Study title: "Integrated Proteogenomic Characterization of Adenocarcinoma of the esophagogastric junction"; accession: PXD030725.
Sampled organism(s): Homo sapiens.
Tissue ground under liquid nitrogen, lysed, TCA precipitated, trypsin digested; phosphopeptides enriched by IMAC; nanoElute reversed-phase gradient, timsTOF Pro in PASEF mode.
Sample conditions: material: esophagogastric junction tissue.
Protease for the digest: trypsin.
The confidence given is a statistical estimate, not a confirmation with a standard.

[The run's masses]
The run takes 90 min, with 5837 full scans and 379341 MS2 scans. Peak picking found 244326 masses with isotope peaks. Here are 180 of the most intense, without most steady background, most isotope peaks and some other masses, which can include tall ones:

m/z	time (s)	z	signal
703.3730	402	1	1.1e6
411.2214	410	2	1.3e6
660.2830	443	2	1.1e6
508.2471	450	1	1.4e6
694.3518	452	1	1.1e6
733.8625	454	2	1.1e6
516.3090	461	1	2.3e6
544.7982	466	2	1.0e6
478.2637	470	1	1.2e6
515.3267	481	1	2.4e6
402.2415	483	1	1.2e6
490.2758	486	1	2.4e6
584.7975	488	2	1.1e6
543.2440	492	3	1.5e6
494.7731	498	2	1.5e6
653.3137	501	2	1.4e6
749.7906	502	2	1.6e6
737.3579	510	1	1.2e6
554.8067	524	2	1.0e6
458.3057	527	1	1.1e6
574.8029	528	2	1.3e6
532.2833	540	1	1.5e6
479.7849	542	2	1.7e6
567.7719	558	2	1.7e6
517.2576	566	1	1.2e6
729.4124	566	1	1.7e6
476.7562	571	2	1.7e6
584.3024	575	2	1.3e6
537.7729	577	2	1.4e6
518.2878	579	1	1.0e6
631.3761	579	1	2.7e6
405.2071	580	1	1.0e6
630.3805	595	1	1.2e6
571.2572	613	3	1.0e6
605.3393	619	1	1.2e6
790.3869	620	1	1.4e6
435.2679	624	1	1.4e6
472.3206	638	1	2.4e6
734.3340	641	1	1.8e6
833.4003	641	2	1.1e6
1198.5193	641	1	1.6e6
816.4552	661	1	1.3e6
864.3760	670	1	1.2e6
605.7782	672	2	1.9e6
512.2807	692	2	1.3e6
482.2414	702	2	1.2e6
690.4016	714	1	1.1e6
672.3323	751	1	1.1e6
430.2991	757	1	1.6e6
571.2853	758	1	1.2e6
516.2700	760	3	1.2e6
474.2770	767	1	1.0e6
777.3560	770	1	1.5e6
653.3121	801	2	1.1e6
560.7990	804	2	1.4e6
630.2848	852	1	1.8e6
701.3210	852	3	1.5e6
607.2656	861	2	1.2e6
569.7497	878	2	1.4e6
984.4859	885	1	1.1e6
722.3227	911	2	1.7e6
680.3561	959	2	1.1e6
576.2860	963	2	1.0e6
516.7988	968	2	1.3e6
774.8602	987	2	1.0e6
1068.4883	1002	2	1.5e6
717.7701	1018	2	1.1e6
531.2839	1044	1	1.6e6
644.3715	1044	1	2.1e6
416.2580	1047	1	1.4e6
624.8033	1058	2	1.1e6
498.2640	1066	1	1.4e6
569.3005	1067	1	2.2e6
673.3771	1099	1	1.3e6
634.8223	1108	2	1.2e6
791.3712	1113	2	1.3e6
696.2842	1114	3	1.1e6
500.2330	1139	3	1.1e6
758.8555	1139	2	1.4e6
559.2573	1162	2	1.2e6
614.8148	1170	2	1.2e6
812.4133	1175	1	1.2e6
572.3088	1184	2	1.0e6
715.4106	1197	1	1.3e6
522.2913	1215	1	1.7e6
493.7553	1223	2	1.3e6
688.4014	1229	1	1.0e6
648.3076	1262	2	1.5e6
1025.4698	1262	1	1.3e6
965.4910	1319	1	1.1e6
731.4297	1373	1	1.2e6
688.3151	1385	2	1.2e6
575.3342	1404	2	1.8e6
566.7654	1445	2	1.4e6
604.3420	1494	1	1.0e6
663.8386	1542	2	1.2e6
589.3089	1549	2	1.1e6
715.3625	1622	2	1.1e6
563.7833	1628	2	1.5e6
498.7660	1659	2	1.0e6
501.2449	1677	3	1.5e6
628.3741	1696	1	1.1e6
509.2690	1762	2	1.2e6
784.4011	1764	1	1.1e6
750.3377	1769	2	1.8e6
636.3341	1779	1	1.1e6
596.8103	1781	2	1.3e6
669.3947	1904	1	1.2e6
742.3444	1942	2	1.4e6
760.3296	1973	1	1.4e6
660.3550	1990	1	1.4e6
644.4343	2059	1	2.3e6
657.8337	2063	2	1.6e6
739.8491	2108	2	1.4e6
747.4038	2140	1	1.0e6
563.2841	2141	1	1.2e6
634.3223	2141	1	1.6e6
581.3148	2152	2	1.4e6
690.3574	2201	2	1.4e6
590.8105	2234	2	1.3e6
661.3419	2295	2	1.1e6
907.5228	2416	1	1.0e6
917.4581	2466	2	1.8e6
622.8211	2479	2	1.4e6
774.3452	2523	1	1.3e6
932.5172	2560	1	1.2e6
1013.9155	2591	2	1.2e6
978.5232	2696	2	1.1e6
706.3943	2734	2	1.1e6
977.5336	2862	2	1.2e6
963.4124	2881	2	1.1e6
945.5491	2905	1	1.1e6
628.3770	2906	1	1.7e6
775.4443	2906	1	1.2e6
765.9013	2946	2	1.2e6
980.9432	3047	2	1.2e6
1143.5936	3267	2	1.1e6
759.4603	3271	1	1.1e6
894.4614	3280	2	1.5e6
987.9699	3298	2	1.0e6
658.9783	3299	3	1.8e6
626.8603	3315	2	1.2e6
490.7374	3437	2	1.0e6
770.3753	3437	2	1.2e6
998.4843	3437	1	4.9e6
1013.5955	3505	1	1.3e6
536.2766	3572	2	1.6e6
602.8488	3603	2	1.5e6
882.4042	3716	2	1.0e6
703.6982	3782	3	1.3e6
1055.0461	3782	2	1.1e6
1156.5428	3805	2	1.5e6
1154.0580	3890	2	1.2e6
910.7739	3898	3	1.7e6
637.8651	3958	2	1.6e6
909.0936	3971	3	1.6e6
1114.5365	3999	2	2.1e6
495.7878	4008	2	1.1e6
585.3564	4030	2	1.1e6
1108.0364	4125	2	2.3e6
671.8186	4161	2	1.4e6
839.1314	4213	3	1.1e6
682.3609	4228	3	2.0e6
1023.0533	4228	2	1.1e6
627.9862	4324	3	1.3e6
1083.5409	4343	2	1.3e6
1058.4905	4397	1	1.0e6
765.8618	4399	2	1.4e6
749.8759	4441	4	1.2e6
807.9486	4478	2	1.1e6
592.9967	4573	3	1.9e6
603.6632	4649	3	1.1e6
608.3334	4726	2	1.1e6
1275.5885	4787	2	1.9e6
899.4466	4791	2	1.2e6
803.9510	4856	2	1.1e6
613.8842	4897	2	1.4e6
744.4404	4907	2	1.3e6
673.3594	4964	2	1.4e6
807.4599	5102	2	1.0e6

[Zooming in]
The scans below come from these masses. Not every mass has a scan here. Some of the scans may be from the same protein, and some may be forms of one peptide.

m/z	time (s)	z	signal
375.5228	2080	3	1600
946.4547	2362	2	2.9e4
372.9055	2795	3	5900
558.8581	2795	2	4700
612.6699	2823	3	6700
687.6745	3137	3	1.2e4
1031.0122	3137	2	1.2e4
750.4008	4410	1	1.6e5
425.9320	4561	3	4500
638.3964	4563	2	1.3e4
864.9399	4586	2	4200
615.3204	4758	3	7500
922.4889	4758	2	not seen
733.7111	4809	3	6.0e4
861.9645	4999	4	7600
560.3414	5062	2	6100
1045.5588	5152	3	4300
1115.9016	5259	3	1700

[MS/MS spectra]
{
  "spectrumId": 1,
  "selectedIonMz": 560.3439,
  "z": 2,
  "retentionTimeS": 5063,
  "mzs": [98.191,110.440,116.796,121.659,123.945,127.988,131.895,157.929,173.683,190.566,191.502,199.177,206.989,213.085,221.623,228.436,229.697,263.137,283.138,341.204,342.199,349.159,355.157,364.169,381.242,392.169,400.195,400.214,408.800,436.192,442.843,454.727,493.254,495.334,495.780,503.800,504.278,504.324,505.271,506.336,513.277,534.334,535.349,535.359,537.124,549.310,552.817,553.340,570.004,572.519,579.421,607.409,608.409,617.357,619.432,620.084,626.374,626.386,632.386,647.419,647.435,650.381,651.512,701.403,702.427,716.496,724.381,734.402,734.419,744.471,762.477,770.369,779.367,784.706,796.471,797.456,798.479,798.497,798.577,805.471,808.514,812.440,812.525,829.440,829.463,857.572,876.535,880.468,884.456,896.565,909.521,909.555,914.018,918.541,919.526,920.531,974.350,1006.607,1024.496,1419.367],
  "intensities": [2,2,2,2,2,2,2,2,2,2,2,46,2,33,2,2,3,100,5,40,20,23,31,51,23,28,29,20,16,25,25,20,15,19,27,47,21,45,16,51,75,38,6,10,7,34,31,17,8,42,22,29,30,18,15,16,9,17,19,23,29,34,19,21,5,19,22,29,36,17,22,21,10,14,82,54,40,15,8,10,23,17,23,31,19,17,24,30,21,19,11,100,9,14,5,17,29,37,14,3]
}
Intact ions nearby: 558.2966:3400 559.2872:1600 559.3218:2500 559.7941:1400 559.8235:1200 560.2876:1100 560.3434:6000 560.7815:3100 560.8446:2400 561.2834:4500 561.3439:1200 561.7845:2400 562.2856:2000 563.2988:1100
Peptide: LPLGLLLHPF
Confidence: almost certain
Assigned peaks: 263.137: y2, 909.555: y8, 796.471: y7, 513.277: y4, 503.800: y9²⁺, 1006.607: y9, 607.409: b6, 400.195: y3, 381.242: b4, 579.421: a6, 857.572: b8, 626.374: y5

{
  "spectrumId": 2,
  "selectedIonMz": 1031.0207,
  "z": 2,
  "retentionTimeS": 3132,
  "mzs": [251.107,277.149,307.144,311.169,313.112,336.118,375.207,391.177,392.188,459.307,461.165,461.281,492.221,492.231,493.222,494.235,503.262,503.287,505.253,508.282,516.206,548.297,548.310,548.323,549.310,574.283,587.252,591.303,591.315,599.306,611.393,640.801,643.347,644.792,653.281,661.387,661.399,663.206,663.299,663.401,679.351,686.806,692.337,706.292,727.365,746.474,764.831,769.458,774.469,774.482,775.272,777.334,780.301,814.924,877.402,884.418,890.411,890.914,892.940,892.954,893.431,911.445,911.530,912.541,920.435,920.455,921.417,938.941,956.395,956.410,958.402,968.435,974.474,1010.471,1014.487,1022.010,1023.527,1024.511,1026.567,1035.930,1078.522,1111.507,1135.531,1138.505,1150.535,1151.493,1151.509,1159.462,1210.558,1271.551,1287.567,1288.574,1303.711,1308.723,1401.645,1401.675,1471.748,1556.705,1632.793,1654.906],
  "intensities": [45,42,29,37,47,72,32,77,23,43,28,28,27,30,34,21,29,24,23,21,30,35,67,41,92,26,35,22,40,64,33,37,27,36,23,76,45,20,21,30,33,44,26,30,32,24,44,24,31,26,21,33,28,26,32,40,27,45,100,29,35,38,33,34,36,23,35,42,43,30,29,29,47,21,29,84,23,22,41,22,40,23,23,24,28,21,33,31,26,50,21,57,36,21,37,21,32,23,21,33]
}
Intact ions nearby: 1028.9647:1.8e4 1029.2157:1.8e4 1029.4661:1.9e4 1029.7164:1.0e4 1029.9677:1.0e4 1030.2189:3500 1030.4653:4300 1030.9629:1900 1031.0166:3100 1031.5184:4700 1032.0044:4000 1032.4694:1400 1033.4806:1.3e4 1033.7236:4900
Peptide: IYSALILHDDEVTVTEDK
Confidence: almost certain
Assigned peaks: 1022.010: parent-H2O²⁺, 391.177: y3, 661.387: b6, 548.310: b5, 974.474: y17²⁺, 277.149: b2, 1026.567: b9, 884.418: y16-NH3²⁺, 912.541: b8+i, 911.530: b8, 492.231: y4, 892.954: y16²⁺, 574.283: y5-NH3, 692.337: y6, 774.482: b7, 746.474: a7, 920.455: y8, 591.303: y5, 1287.567: y11

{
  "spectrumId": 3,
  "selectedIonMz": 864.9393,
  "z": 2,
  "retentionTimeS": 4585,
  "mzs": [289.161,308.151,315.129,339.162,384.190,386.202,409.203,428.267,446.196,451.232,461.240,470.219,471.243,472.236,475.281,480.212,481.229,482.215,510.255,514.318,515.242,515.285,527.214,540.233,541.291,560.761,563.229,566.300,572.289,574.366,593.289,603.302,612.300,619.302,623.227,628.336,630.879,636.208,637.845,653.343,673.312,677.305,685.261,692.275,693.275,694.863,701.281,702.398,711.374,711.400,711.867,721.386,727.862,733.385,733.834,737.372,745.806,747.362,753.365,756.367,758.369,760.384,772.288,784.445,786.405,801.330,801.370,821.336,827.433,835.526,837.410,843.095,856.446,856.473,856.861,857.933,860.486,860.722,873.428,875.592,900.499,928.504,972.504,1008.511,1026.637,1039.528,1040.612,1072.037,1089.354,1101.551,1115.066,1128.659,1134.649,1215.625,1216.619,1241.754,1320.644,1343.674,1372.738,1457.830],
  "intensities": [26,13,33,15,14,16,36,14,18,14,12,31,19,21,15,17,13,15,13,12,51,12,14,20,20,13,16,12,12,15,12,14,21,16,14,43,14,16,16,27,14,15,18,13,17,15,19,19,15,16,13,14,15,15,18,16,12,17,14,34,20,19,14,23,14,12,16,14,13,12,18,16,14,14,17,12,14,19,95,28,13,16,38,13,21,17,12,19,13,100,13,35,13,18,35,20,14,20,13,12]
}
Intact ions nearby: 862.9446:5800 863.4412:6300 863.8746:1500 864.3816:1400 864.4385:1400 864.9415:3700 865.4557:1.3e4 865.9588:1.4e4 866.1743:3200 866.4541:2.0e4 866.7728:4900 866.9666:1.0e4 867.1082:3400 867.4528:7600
Peptide: SIGQEIEVSLYTFDK
Confidence: almost certain
Assigned peaks: 1101.551: y9, 873.428: y7, 515.242: b5, 628.336: b6, 972.504: y8, 409.203: y3, 756.367: y13-NH3²⁺, 315.129: int(GQE), 1343.674: y11, 471.243: int(EIEV), 1039.528: b10-NH3, 386.202: b4, 727.862: y12-NH3²⁺, 527.214: int(YTFD), 856.446: b8, 1320.644: b12, 673.312: y5, 786.405: y6, 510.255: y4

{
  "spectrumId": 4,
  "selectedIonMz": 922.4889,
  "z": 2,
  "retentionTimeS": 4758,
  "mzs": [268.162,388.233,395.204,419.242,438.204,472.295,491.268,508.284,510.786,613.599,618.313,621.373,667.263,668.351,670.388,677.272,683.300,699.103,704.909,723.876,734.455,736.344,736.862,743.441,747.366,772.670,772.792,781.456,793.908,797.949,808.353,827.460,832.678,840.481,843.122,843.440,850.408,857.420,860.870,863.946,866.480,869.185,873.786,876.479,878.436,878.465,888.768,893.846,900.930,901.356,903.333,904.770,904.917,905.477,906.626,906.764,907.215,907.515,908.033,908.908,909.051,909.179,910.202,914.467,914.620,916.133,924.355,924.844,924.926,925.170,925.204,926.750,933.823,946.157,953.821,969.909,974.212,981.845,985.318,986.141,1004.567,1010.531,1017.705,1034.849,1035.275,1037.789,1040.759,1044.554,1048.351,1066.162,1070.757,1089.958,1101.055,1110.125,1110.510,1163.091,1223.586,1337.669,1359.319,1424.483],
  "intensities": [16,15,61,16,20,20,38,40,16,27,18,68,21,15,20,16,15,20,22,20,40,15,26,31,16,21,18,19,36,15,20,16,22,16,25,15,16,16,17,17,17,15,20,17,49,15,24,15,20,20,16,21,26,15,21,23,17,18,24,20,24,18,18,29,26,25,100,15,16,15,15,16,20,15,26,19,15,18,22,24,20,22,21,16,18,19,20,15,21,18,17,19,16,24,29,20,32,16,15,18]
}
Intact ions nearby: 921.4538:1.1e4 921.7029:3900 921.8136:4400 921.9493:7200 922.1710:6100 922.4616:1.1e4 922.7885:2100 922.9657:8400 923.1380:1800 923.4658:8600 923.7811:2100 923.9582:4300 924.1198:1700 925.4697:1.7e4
Peptide: SGLHIIIFDEIDAIC(cam)K
Confidence: about even
Assigned peaks: 621.373: b6, 395.204: b4, 734.455: b7, 508.284: b5, 491.268: y4, 793.908: y13²⁺, 1223.586: y10, 1110.510: y9, 668.351: b12-H2O²⁺

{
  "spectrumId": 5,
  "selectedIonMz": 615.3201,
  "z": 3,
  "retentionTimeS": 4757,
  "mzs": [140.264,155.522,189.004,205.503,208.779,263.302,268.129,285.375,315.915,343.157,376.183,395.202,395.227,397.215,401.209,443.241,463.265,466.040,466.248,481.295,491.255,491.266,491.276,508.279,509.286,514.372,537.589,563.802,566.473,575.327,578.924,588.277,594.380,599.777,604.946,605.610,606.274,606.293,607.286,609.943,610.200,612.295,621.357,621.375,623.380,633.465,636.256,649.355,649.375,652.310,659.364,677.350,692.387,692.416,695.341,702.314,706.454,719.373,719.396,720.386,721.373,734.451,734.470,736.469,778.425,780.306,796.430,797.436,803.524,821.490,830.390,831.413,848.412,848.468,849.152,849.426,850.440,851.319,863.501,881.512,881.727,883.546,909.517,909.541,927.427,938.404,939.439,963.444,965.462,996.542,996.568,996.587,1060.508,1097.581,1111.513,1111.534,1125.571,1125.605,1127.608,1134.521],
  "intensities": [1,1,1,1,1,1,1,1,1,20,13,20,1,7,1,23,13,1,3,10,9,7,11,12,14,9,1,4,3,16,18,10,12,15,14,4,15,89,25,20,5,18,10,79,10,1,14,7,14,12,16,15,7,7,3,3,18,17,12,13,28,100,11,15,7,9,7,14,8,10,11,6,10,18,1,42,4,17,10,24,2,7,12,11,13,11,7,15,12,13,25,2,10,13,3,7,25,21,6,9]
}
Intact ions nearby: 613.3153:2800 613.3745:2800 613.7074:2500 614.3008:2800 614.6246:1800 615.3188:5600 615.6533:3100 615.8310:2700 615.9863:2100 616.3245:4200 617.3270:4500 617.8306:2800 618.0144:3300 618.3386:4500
Peptide: SGLHIIIFDEIDAIC(cam)K
Confidence: almost certain
Assigned peaks: 734.451: b7, 606.293: y5, 621.375: b6, 849.426: b15²⁺, 881.512: b8, 1125.605: b10, 395.202: b4, 706.454: a7, 612.295: y10²⁺, 719.373: y6, 677.350: b12²⁺, 963.444: y8, 996.542: b9, 376.183: int(IFD), 508.279: b5, 830.390: y7-H2O, 848.412: y7, 588.277: y5-H2O, 863.501: b8-H2O, 491.266: y4, 850.440: y14²⁺

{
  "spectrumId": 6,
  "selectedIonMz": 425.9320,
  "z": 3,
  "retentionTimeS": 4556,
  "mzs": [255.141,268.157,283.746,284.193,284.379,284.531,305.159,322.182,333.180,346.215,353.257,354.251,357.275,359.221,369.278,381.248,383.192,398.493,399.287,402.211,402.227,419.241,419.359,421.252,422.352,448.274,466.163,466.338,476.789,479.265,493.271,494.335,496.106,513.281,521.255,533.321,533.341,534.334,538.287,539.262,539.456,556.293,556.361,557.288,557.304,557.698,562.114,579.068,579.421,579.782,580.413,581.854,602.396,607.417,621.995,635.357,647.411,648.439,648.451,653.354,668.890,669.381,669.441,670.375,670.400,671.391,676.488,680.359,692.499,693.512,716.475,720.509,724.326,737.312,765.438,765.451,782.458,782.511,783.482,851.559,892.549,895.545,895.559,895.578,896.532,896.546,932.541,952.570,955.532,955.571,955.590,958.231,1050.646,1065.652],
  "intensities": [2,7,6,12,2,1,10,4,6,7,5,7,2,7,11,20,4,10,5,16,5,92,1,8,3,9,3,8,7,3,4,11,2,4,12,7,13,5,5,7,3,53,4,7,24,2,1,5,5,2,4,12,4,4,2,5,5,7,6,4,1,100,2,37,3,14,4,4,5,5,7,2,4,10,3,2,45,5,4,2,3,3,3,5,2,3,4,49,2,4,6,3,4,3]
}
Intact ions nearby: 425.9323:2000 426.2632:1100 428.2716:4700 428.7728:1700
Compared with scan 1, the neutral mass is about 156.10 Da heavier. Shared peaks include scan 1's b4 and b6. Shifted by that mass: that scan's y2 to 419.241 (y3 here), y3 to 556.293 (y4 here), y4 to 669.381 (y5 here), y5 to 782.458 (y6 here), y7 to 952.570 (y8 here).
Peptide: LPLGLLLHPFR
Confidence: almost certain
Assigned peaks: 669.381: y5, 419.241: y3, 556.293: y4, 952.570: y8, 782.458: y6, 381.248: b4, 402.211: y3-NH3, 533.341: y9²⁺, 581.854: y10²⁺, 494.335: b5, 305.159: y2-NH3, 448.274: y7²⁺, 466.338: a5, 476.789: y8²⁺, 538.287: y4-H2O, 579.421: a6, 607.417: b6, 322.182: y2, 765.438: y6-NH3, 1065.652: y9, 895.545: y7, 720.509: b7

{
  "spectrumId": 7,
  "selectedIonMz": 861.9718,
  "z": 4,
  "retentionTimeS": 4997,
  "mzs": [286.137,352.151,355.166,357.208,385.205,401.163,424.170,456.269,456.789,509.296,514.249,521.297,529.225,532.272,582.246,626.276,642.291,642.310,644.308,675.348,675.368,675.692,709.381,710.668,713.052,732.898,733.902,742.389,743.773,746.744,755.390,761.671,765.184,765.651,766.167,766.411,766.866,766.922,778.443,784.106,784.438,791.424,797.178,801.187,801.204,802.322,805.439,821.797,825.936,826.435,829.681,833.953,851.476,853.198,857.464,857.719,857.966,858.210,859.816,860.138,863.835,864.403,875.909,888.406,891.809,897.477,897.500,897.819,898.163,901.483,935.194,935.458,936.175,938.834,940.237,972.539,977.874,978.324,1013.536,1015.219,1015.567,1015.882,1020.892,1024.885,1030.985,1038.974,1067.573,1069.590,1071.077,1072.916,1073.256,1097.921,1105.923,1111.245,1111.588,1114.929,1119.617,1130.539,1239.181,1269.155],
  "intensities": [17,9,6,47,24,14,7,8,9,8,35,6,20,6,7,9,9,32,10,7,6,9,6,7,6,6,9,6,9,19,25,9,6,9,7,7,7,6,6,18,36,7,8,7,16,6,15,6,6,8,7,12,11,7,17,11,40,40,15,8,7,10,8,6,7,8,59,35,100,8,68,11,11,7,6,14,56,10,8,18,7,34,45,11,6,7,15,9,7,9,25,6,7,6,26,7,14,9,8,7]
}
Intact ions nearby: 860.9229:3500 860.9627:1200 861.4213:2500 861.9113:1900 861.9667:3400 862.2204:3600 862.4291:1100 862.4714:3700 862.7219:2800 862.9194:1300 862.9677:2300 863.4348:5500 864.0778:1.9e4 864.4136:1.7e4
Peptide: IDGVEQLNNILVIGMTNRPDLIDEALLRPGR
Confidence: highly likely
Assigned peaks: 935.194: y25³⁺, 897.500: y24³⁺, 977.874: y26³⁺, 1020.892: y27³⁺, 857.966: parent-NH3⁴⁺+i, 858.210: parent-NH3⁴⁺+2i, 514.249: b5, 642.310: b6, 1073.256: y29³⁺+i, 755.390: b7, 385.205: b4, 286.137: b3, 857.464: parent-H2O⁴⁺, 401.163: int(DGVE), 857.719: parent-NH3⁴⁺, 1072.916: y29³⁺, 456.269: y8²⁺, 713.052: y19³⁺, 1111.245: y30³⁺, 732.898: y13²⁺, 675.368: y18³⁺

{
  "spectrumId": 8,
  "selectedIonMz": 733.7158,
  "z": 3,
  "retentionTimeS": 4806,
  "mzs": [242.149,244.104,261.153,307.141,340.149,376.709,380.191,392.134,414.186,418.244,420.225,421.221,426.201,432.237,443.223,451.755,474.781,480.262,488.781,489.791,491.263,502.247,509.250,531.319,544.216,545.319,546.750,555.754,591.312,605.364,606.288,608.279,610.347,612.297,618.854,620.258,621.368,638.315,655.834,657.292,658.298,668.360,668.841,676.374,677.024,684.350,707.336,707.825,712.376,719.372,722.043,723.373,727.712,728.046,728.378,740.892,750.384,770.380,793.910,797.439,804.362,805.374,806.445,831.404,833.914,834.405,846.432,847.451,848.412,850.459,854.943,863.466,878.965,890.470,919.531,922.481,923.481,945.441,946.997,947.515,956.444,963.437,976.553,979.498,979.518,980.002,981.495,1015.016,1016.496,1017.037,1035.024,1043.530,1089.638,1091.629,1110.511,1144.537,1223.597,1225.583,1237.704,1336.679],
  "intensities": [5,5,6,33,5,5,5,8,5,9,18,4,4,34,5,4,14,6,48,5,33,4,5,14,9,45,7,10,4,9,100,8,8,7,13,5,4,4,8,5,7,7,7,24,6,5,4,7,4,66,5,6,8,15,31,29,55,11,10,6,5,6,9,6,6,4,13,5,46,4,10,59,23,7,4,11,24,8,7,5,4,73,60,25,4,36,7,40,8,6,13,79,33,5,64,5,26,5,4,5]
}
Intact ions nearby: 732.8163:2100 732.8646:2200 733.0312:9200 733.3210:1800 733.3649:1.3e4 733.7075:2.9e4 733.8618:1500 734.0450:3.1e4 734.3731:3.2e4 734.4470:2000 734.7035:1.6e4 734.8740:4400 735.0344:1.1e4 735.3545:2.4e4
Relative to scan 5, this peptide measures about 355.19 Da heavier. The peaks in common include scan 5's y4, y5, y6, y7, y8, y10²⁺ and y14²⁺. Shifted by that mass, divided by the ion's charge: scan 5's b4 to 750.384 (b8 here), b5 to 863.466 (b9 here), b6 to 976.553 (b10 here), b7 to 1089.638 (b11 here), b12²⁺ to 854.943 (b16²⁺ here).
Peptide: LGANSGLHIIIFDEIDAIC(cam)K
Confidence: almost certain
Assigned peaks: 606.288: y5, 1043.530: y19²⁺, 963.437: y8, 719.372: y6, 1110.511: y9, 976.553: b10, 863.466: b9, 750.384: b8, 488.781: b10²⁺, 848.412: y7, 545.319: b11²⁺, 1015.016: y18²⁺, 980.002: y17²⁺+i, 432.237: b9²⁺, 1089.638: b11, 307.141: y2, 491.263: y4, 728.378: parent-NH3³⁺+i, 740.892: b14²⁺, 1223.597: y10, 979.498: y17²⁺, 676.374: b13²⁺, 878.965: y15²⁺, 420.225: y3, 728.046: parent-NH3³⁺, 618.854: b12²⁺, 1035.024: y19-NH3²⁺, 846.432: b9-NH3, 922.481: y16²⁺, 854.943: b16²⁺, 555.754: y9²⁺, 793.910: y13²⁺, 610.347: b12-NH3²⁺, 945.441: y8-H2O, 727.712: parent-H2O³⁺, 612.297: y10²⁺, 946.997: b18²⁺, 546.750: y9-H2O²⁺, 668.841: y11²⁺, 890.470: b17²⁺, 480.262: b10-NH3²⁺, 797.439: b15²⁺, 242.149: b3, 1336.679: y11, 443.223: b5, 850.459: y14²⁺, 426.201: b5-NH3

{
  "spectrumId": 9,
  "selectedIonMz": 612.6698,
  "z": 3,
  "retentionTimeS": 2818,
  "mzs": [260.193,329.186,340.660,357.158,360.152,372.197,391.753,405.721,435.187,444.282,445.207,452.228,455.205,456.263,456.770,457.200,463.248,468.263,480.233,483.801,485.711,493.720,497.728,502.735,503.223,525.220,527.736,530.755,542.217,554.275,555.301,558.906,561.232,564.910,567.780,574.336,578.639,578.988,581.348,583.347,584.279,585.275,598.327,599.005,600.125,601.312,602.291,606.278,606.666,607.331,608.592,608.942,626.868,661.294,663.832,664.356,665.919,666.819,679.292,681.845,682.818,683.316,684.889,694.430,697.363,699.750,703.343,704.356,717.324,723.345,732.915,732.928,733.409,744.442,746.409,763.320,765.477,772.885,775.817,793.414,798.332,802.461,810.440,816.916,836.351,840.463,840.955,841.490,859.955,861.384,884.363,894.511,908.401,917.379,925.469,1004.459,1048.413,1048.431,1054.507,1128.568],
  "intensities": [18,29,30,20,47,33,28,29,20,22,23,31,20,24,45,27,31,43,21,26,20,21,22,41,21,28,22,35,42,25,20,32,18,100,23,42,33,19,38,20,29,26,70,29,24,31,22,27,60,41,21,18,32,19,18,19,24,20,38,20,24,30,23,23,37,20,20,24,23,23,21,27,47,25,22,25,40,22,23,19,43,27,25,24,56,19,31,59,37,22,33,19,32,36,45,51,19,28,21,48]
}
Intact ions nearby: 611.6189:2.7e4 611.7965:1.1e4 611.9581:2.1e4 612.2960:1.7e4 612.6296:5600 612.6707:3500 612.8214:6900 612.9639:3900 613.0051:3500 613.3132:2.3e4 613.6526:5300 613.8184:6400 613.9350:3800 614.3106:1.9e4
Peptide: TNRPDLIDEALLRPGR
Confidence: more likely than not
Assigned peaks: 606.666: parent-H2O³⁺, 925.469: b8, 468.263: y4-NH3, 765.477: y7-NH3, 581.348: y5-NH3, 697.363: b6, 372.197: b3, 626.868: y11²⁺, 463.248: b8²⁺, 452.228: b4-NH3, 405.721: b7²⁺, 584.279: b5, 391.753: y7²⁺, 802.461: y14-NH3²⁺, 810.440: b7, 554.275: b10-H2O²⁺, 694.430: y6-NH3, 732.915: y13²⁺, 1054.507: b9, 578.988: y15³⁺, 793.414: b7-NH3, 894.511: y8-NH3

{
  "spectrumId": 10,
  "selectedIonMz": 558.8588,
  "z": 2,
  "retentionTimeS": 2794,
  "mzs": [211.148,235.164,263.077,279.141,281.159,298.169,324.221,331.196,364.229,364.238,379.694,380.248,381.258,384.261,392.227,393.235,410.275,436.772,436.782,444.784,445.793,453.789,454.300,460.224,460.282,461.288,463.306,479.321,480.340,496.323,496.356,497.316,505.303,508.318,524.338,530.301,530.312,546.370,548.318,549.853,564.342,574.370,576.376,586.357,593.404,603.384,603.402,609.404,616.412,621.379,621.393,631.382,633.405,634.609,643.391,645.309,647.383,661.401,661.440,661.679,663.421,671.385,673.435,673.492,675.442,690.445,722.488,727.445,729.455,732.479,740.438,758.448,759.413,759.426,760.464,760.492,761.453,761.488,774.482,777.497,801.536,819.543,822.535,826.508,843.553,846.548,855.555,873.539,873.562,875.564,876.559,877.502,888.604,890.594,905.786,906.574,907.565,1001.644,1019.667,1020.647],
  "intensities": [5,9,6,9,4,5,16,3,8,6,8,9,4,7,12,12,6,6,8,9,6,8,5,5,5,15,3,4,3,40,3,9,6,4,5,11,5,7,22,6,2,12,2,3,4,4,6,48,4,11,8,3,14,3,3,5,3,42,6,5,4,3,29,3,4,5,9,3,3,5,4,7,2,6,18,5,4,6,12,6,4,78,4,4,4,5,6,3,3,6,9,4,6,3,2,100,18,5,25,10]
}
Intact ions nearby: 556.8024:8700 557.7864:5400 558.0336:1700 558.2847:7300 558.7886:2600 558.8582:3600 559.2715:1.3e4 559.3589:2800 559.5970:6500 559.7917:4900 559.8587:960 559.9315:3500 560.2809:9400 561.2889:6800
Peptide: PLSPILHIVK
Confidence: almost certain
Assigned peaks: 906.574: y8, 819.543: y7, 609.404: y5, 496.323: y4, 673.435: int(PILHIV), 1019.667: y9, 461.288: int(PILH), 574.370: int(PILHI), 722.488: y6, 444.784: y8-H2O²⁺, 621.393: b6, 453.789: y8²⁺, 758.448: b7, 410.275: y7²⁺, 549.853: parent-H2O²⁺, 1001.644: y9-H2O, 211.148: b2, 593.404: a6, 508.318: b5, 740.438: b7-H2O, 603.384: b6-H2O

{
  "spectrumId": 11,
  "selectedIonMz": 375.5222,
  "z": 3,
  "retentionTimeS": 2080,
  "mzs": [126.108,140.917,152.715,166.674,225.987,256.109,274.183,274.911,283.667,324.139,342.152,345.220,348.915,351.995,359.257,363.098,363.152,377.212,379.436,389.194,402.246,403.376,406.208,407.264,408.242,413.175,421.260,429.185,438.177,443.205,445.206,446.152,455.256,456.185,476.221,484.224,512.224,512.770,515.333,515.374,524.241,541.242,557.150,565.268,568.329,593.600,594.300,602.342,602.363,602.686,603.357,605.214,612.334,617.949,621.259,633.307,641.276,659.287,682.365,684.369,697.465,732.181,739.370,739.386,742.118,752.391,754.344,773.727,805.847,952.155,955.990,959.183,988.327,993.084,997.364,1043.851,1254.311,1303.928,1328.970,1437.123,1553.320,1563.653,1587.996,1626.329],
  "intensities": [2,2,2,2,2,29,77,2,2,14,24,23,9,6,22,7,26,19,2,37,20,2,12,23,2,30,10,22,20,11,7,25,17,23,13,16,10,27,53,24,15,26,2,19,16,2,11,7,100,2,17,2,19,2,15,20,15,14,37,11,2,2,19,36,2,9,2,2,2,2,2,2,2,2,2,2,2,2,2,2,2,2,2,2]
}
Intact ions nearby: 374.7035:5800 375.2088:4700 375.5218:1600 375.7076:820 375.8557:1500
Peptide: TFHGNFFVR
Confidence: almost certain
Assigned peaks: 274.183: y2, 682.365: y5, 739.386: y6, 568.329: y4, 443.205: b4, 421.260: y3

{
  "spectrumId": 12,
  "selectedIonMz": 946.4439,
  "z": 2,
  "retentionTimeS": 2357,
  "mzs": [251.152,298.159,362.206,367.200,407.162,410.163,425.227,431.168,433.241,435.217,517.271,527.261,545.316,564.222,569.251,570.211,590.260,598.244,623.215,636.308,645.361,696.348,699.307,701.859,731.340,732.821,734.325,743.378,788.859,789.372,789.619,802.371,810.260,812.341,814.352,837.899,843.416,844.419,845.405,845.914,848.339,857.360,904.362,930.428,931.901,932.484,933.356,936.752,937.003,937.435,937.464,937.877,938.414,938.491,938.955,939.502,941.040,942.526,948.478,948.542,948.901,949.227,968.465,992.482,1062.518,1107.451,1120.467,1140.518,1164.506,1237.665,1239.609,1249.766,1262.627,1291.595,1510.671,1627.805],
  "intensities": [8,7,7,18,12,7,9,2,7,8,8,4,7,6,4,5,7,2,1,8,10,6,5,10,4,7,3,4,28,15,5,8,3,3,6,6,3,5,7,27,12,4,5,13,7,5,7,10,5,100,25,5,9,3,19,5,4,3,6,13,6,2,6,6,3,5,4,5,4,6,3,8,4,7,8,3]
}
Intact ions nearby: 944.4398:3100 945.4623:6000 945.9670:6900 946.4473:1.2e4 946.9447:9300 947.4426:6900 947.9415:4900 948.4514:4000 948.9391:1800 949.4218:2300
Peptide: no reliable match

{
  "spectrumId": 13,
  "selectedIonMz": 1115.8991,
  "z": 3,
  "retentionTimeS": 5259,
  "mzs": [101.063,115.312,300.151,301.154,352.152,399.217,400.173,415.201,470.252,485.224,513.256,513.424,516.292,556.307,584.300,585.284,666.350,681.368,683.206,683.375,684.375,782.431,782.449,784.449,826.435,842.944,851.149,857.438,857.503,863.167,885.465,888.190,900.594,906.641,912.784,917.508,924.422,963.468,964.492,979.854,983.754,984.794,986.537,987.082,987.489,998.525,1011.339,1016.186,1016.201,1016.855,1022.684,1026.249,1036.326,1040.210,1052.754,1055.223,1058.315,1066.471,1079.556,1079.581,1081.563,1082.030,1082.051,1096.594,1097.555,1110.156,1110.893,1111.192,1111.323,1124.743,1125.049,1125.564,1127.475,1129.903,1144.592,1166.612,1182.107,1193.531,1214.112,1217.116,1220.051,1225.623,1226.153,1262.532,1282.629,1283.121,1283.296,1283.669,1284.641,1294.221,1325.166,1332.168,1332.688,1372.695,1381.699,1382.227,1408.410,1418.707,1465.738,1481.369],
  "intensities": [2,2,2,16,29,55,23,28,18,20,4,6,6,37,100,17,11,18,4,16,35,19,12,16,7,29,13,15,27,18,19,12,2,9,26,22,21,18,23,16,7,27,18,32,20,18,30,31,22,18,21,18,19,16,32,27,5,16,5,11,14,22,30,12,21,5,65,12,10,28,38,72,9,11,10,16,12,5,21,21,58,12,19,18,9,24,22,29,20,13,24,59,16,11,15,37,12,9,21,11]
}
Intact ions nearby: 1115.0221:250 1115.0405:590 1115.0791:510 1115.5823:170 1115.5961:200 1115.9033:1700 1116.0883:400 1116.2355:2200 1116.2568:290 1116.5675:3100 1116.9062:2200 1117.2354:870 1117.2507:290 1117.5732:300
Peptide: DALVNAVVDSLSAYGSTVSNLQHSALMAPSSLK
Confidence: highly likely
Assigned peaks: 584.300: b6, 1332.168: y26²⁺, 399.217: b4, 1125.049: y22²⁺, 556.307: a6, 1016.186: y30³⁺, 1283.121: y25²⁺+i, 964.492: y19²⁺, 917.508: y9, 1465.738: y29-NH3²⁺, 986.537: y10-H2O, 1166.612: b12-H2O, 683.375: b7, 1381.699: y27²⁺, 1081.563: y21²⁺, 782.449: b8, 1372.695: b27²⁺, 1079.581: b11-H2O, 666.350: b7-NH3, 1282.629: y25²⁺, 1418.707: b14, 513.256: b5, 300.151: b3

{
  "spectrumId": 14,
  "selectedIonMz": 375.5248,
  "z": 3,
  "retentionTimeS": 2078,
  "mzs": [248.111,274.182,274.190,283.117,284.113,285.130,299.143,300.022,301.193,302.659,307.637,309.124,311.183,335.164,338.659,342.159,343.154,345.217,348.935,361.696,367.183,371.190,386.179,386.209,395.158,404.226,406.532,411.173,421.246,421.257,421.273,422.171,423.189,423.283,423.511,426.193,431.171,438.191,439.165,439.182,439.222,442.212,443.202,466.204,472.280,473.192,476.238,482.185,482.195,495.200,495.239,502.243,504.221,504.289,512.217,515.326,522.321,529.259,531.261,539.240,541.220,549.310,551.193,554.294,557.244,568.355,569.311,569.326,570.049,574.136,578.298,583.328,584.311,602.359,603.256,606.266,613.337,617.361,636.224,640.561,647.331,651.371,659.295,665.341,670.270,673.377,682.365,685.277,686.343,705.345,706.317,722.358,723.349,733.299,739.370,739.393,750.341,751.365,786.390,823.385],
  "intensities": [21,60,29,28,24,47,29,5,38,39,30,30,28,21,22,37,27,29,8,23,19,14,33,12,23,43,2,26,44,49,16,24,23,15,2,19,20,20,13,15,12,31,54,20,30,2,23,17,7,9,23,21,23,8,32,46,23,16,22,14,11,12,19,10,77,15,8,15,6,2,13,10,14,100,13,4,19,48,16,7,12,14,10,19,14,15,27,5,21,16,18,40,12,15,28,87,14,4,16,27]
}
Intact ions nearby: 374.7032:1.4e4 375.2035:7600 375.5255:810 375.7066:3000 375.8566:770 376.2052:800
Same precursor as scan 11 and at about the same time. The peaks in common include that scan's b4, y2, y3, y5 and y6.
Peptide: TFHGNFFVR
Confidence: highly likely
Assigned peaks: 739.393: y6, 557.244: b5, 443.202: b4, 421.257: y3, 404.226: y3-NH3, 722.358: y6-NH3, 386.179: b3, 274.190: y2, 682.365: y5, 466.204: int(GNFF), 426.193: b7²⁺, 665.341: y5-NH3, 539.240: b5-H2O

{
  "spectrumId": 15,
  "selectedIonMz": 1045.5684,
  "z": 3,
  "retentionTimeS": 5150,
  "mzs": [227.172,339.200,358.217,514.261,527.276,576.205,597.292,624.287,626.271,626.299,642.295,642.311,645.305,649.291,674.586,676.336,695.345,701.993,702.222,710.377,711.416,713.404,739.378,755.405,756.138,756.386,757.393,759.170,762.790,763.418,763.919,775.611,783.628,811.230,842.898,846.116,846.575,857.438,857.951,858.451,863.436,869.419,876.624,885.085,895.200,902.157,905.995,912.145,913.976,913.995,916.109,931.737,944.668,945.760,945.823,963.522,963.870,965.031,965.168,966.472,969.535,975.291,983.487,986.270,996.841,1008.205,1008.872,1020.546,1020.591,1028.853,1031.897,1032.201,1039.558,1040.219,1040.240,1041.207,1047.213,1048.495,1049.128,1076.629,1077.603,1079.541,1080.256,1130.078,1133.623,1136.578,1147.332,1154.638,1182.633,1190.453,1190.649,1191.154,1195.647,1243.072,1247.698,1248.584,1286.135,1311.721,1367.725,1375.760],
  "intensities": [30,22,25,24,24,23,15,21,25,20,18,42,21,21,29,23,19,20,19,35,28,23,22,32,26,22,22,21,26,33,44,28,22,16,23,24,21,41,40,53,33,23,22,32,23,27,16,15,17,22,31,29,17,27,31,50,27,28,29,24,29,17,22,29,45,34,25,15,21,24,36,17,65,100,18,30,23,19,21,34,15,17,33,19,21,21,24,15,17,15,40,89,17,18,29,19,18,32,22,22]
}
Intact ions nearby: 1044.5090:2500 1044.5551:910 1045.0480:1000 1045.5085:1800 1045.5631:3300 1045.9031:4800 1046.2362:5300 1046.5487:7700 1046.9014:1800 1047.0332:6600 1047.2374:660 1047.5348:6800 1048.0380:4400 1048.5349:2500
Compared with scan 7, the neutral mass is about 310.17 Da lighter. Shared peaks include that scan's b5, b6 and b7. Shifted by that mass, divided by the ion's charge: scan 7's y29³⁺ to 969.535 (y26³⁺ here).
Peptide: IDGVEQLNNILVIGMTNRPDLIDEALLR
Confidence: highly likely
Assigned peaks: 1191.154: y21²⁺+i, 1039.558: b19²⁺, 963.522: y17²⁺, 763.919: y13²⁺+i, 642.311: b6, 857.438: y15²⁺, 1190.649: y21²⁺, 1076.629: y19²⁺, 763.418: y13²⁺, 755.405: b7, 969.535: y26³⁺, 514.261: b5, 869.419: b8, 913.995: y16²⁺, 1375.760: y24²⁺, 983.487: b9, 1367.725: b25²⁺, 624.287: b6-H2O, 1133.623: y20²⁺, 1079.541: b10-NH3, 1154.638: y10

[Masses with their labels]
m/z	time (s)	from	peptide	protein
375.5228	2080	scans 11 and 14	TFHGNFFVR	SEC24B (or a close relative)
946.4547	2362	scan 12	unassigned	-
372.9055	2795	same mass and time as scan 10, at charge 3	PLSPILHIVK	SEC24B
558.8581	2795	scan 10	PLSPILHIVK	SEC24B
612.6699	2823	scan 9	TNRPDLIDEALLRPGR (uncertain)	NSF, if the peptide is right
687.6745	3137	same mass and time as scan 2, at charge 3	IYSALILHDDEVTVTEDK	RPLP1
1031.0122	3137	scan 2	IYSALILHDDEVTVTEDK	RPLP1
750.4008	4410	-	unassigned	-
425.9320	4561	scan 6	LPLGLLLHPFR	SEC24B
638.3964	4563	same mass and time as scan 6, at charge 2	LPLGLLLHPFR	SEC24B
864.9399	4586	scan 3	SIGQEIEVSLYTFDK	NSF
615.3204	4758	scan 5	SGLHIIIFDEIDAIC(cam)K	NSF
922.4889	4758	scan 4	SGLHIIIFDEIDAIC(cam)K (uncertain)	NSF, if the peptide is right
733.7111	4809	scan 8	LGANSGLHIIIFDEIDAIC(cam)K	NSF
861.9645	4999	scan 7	IDGVEQLNNILVIGMTNRPDLIDEALLRPGR	NSF
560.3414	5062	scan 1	LPLGLLLHPF	SEC24B (or a close relative)
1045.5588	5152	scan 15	IDGVEQLNNILVIGMTNRPDLIDEALLR	NSF
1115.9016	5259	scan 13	DALVNAVVDSLSAYGSTVSNLQHSALMAPSSLK	SEC24B

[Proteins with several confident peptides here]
- Scans 1, 6, 10, 11, 13 and 14: 5 peptides of Protein transport protein Sec24B (SEC24B, O95487). These scans cover residues 579-589, 936-944, 1040-1072 and 1222-1231 of its 1268 residues. 2 of the peptides could also come from a close relative.
- Scans 3, 5, 7, 8 and 15: 5 peptides of Vesicle-fusing ATPase (NSF, P46459). These scans cover residues 73-87, 316-335 and 358-388 of its 744 residues. Scans 4 and 9 may belong here too.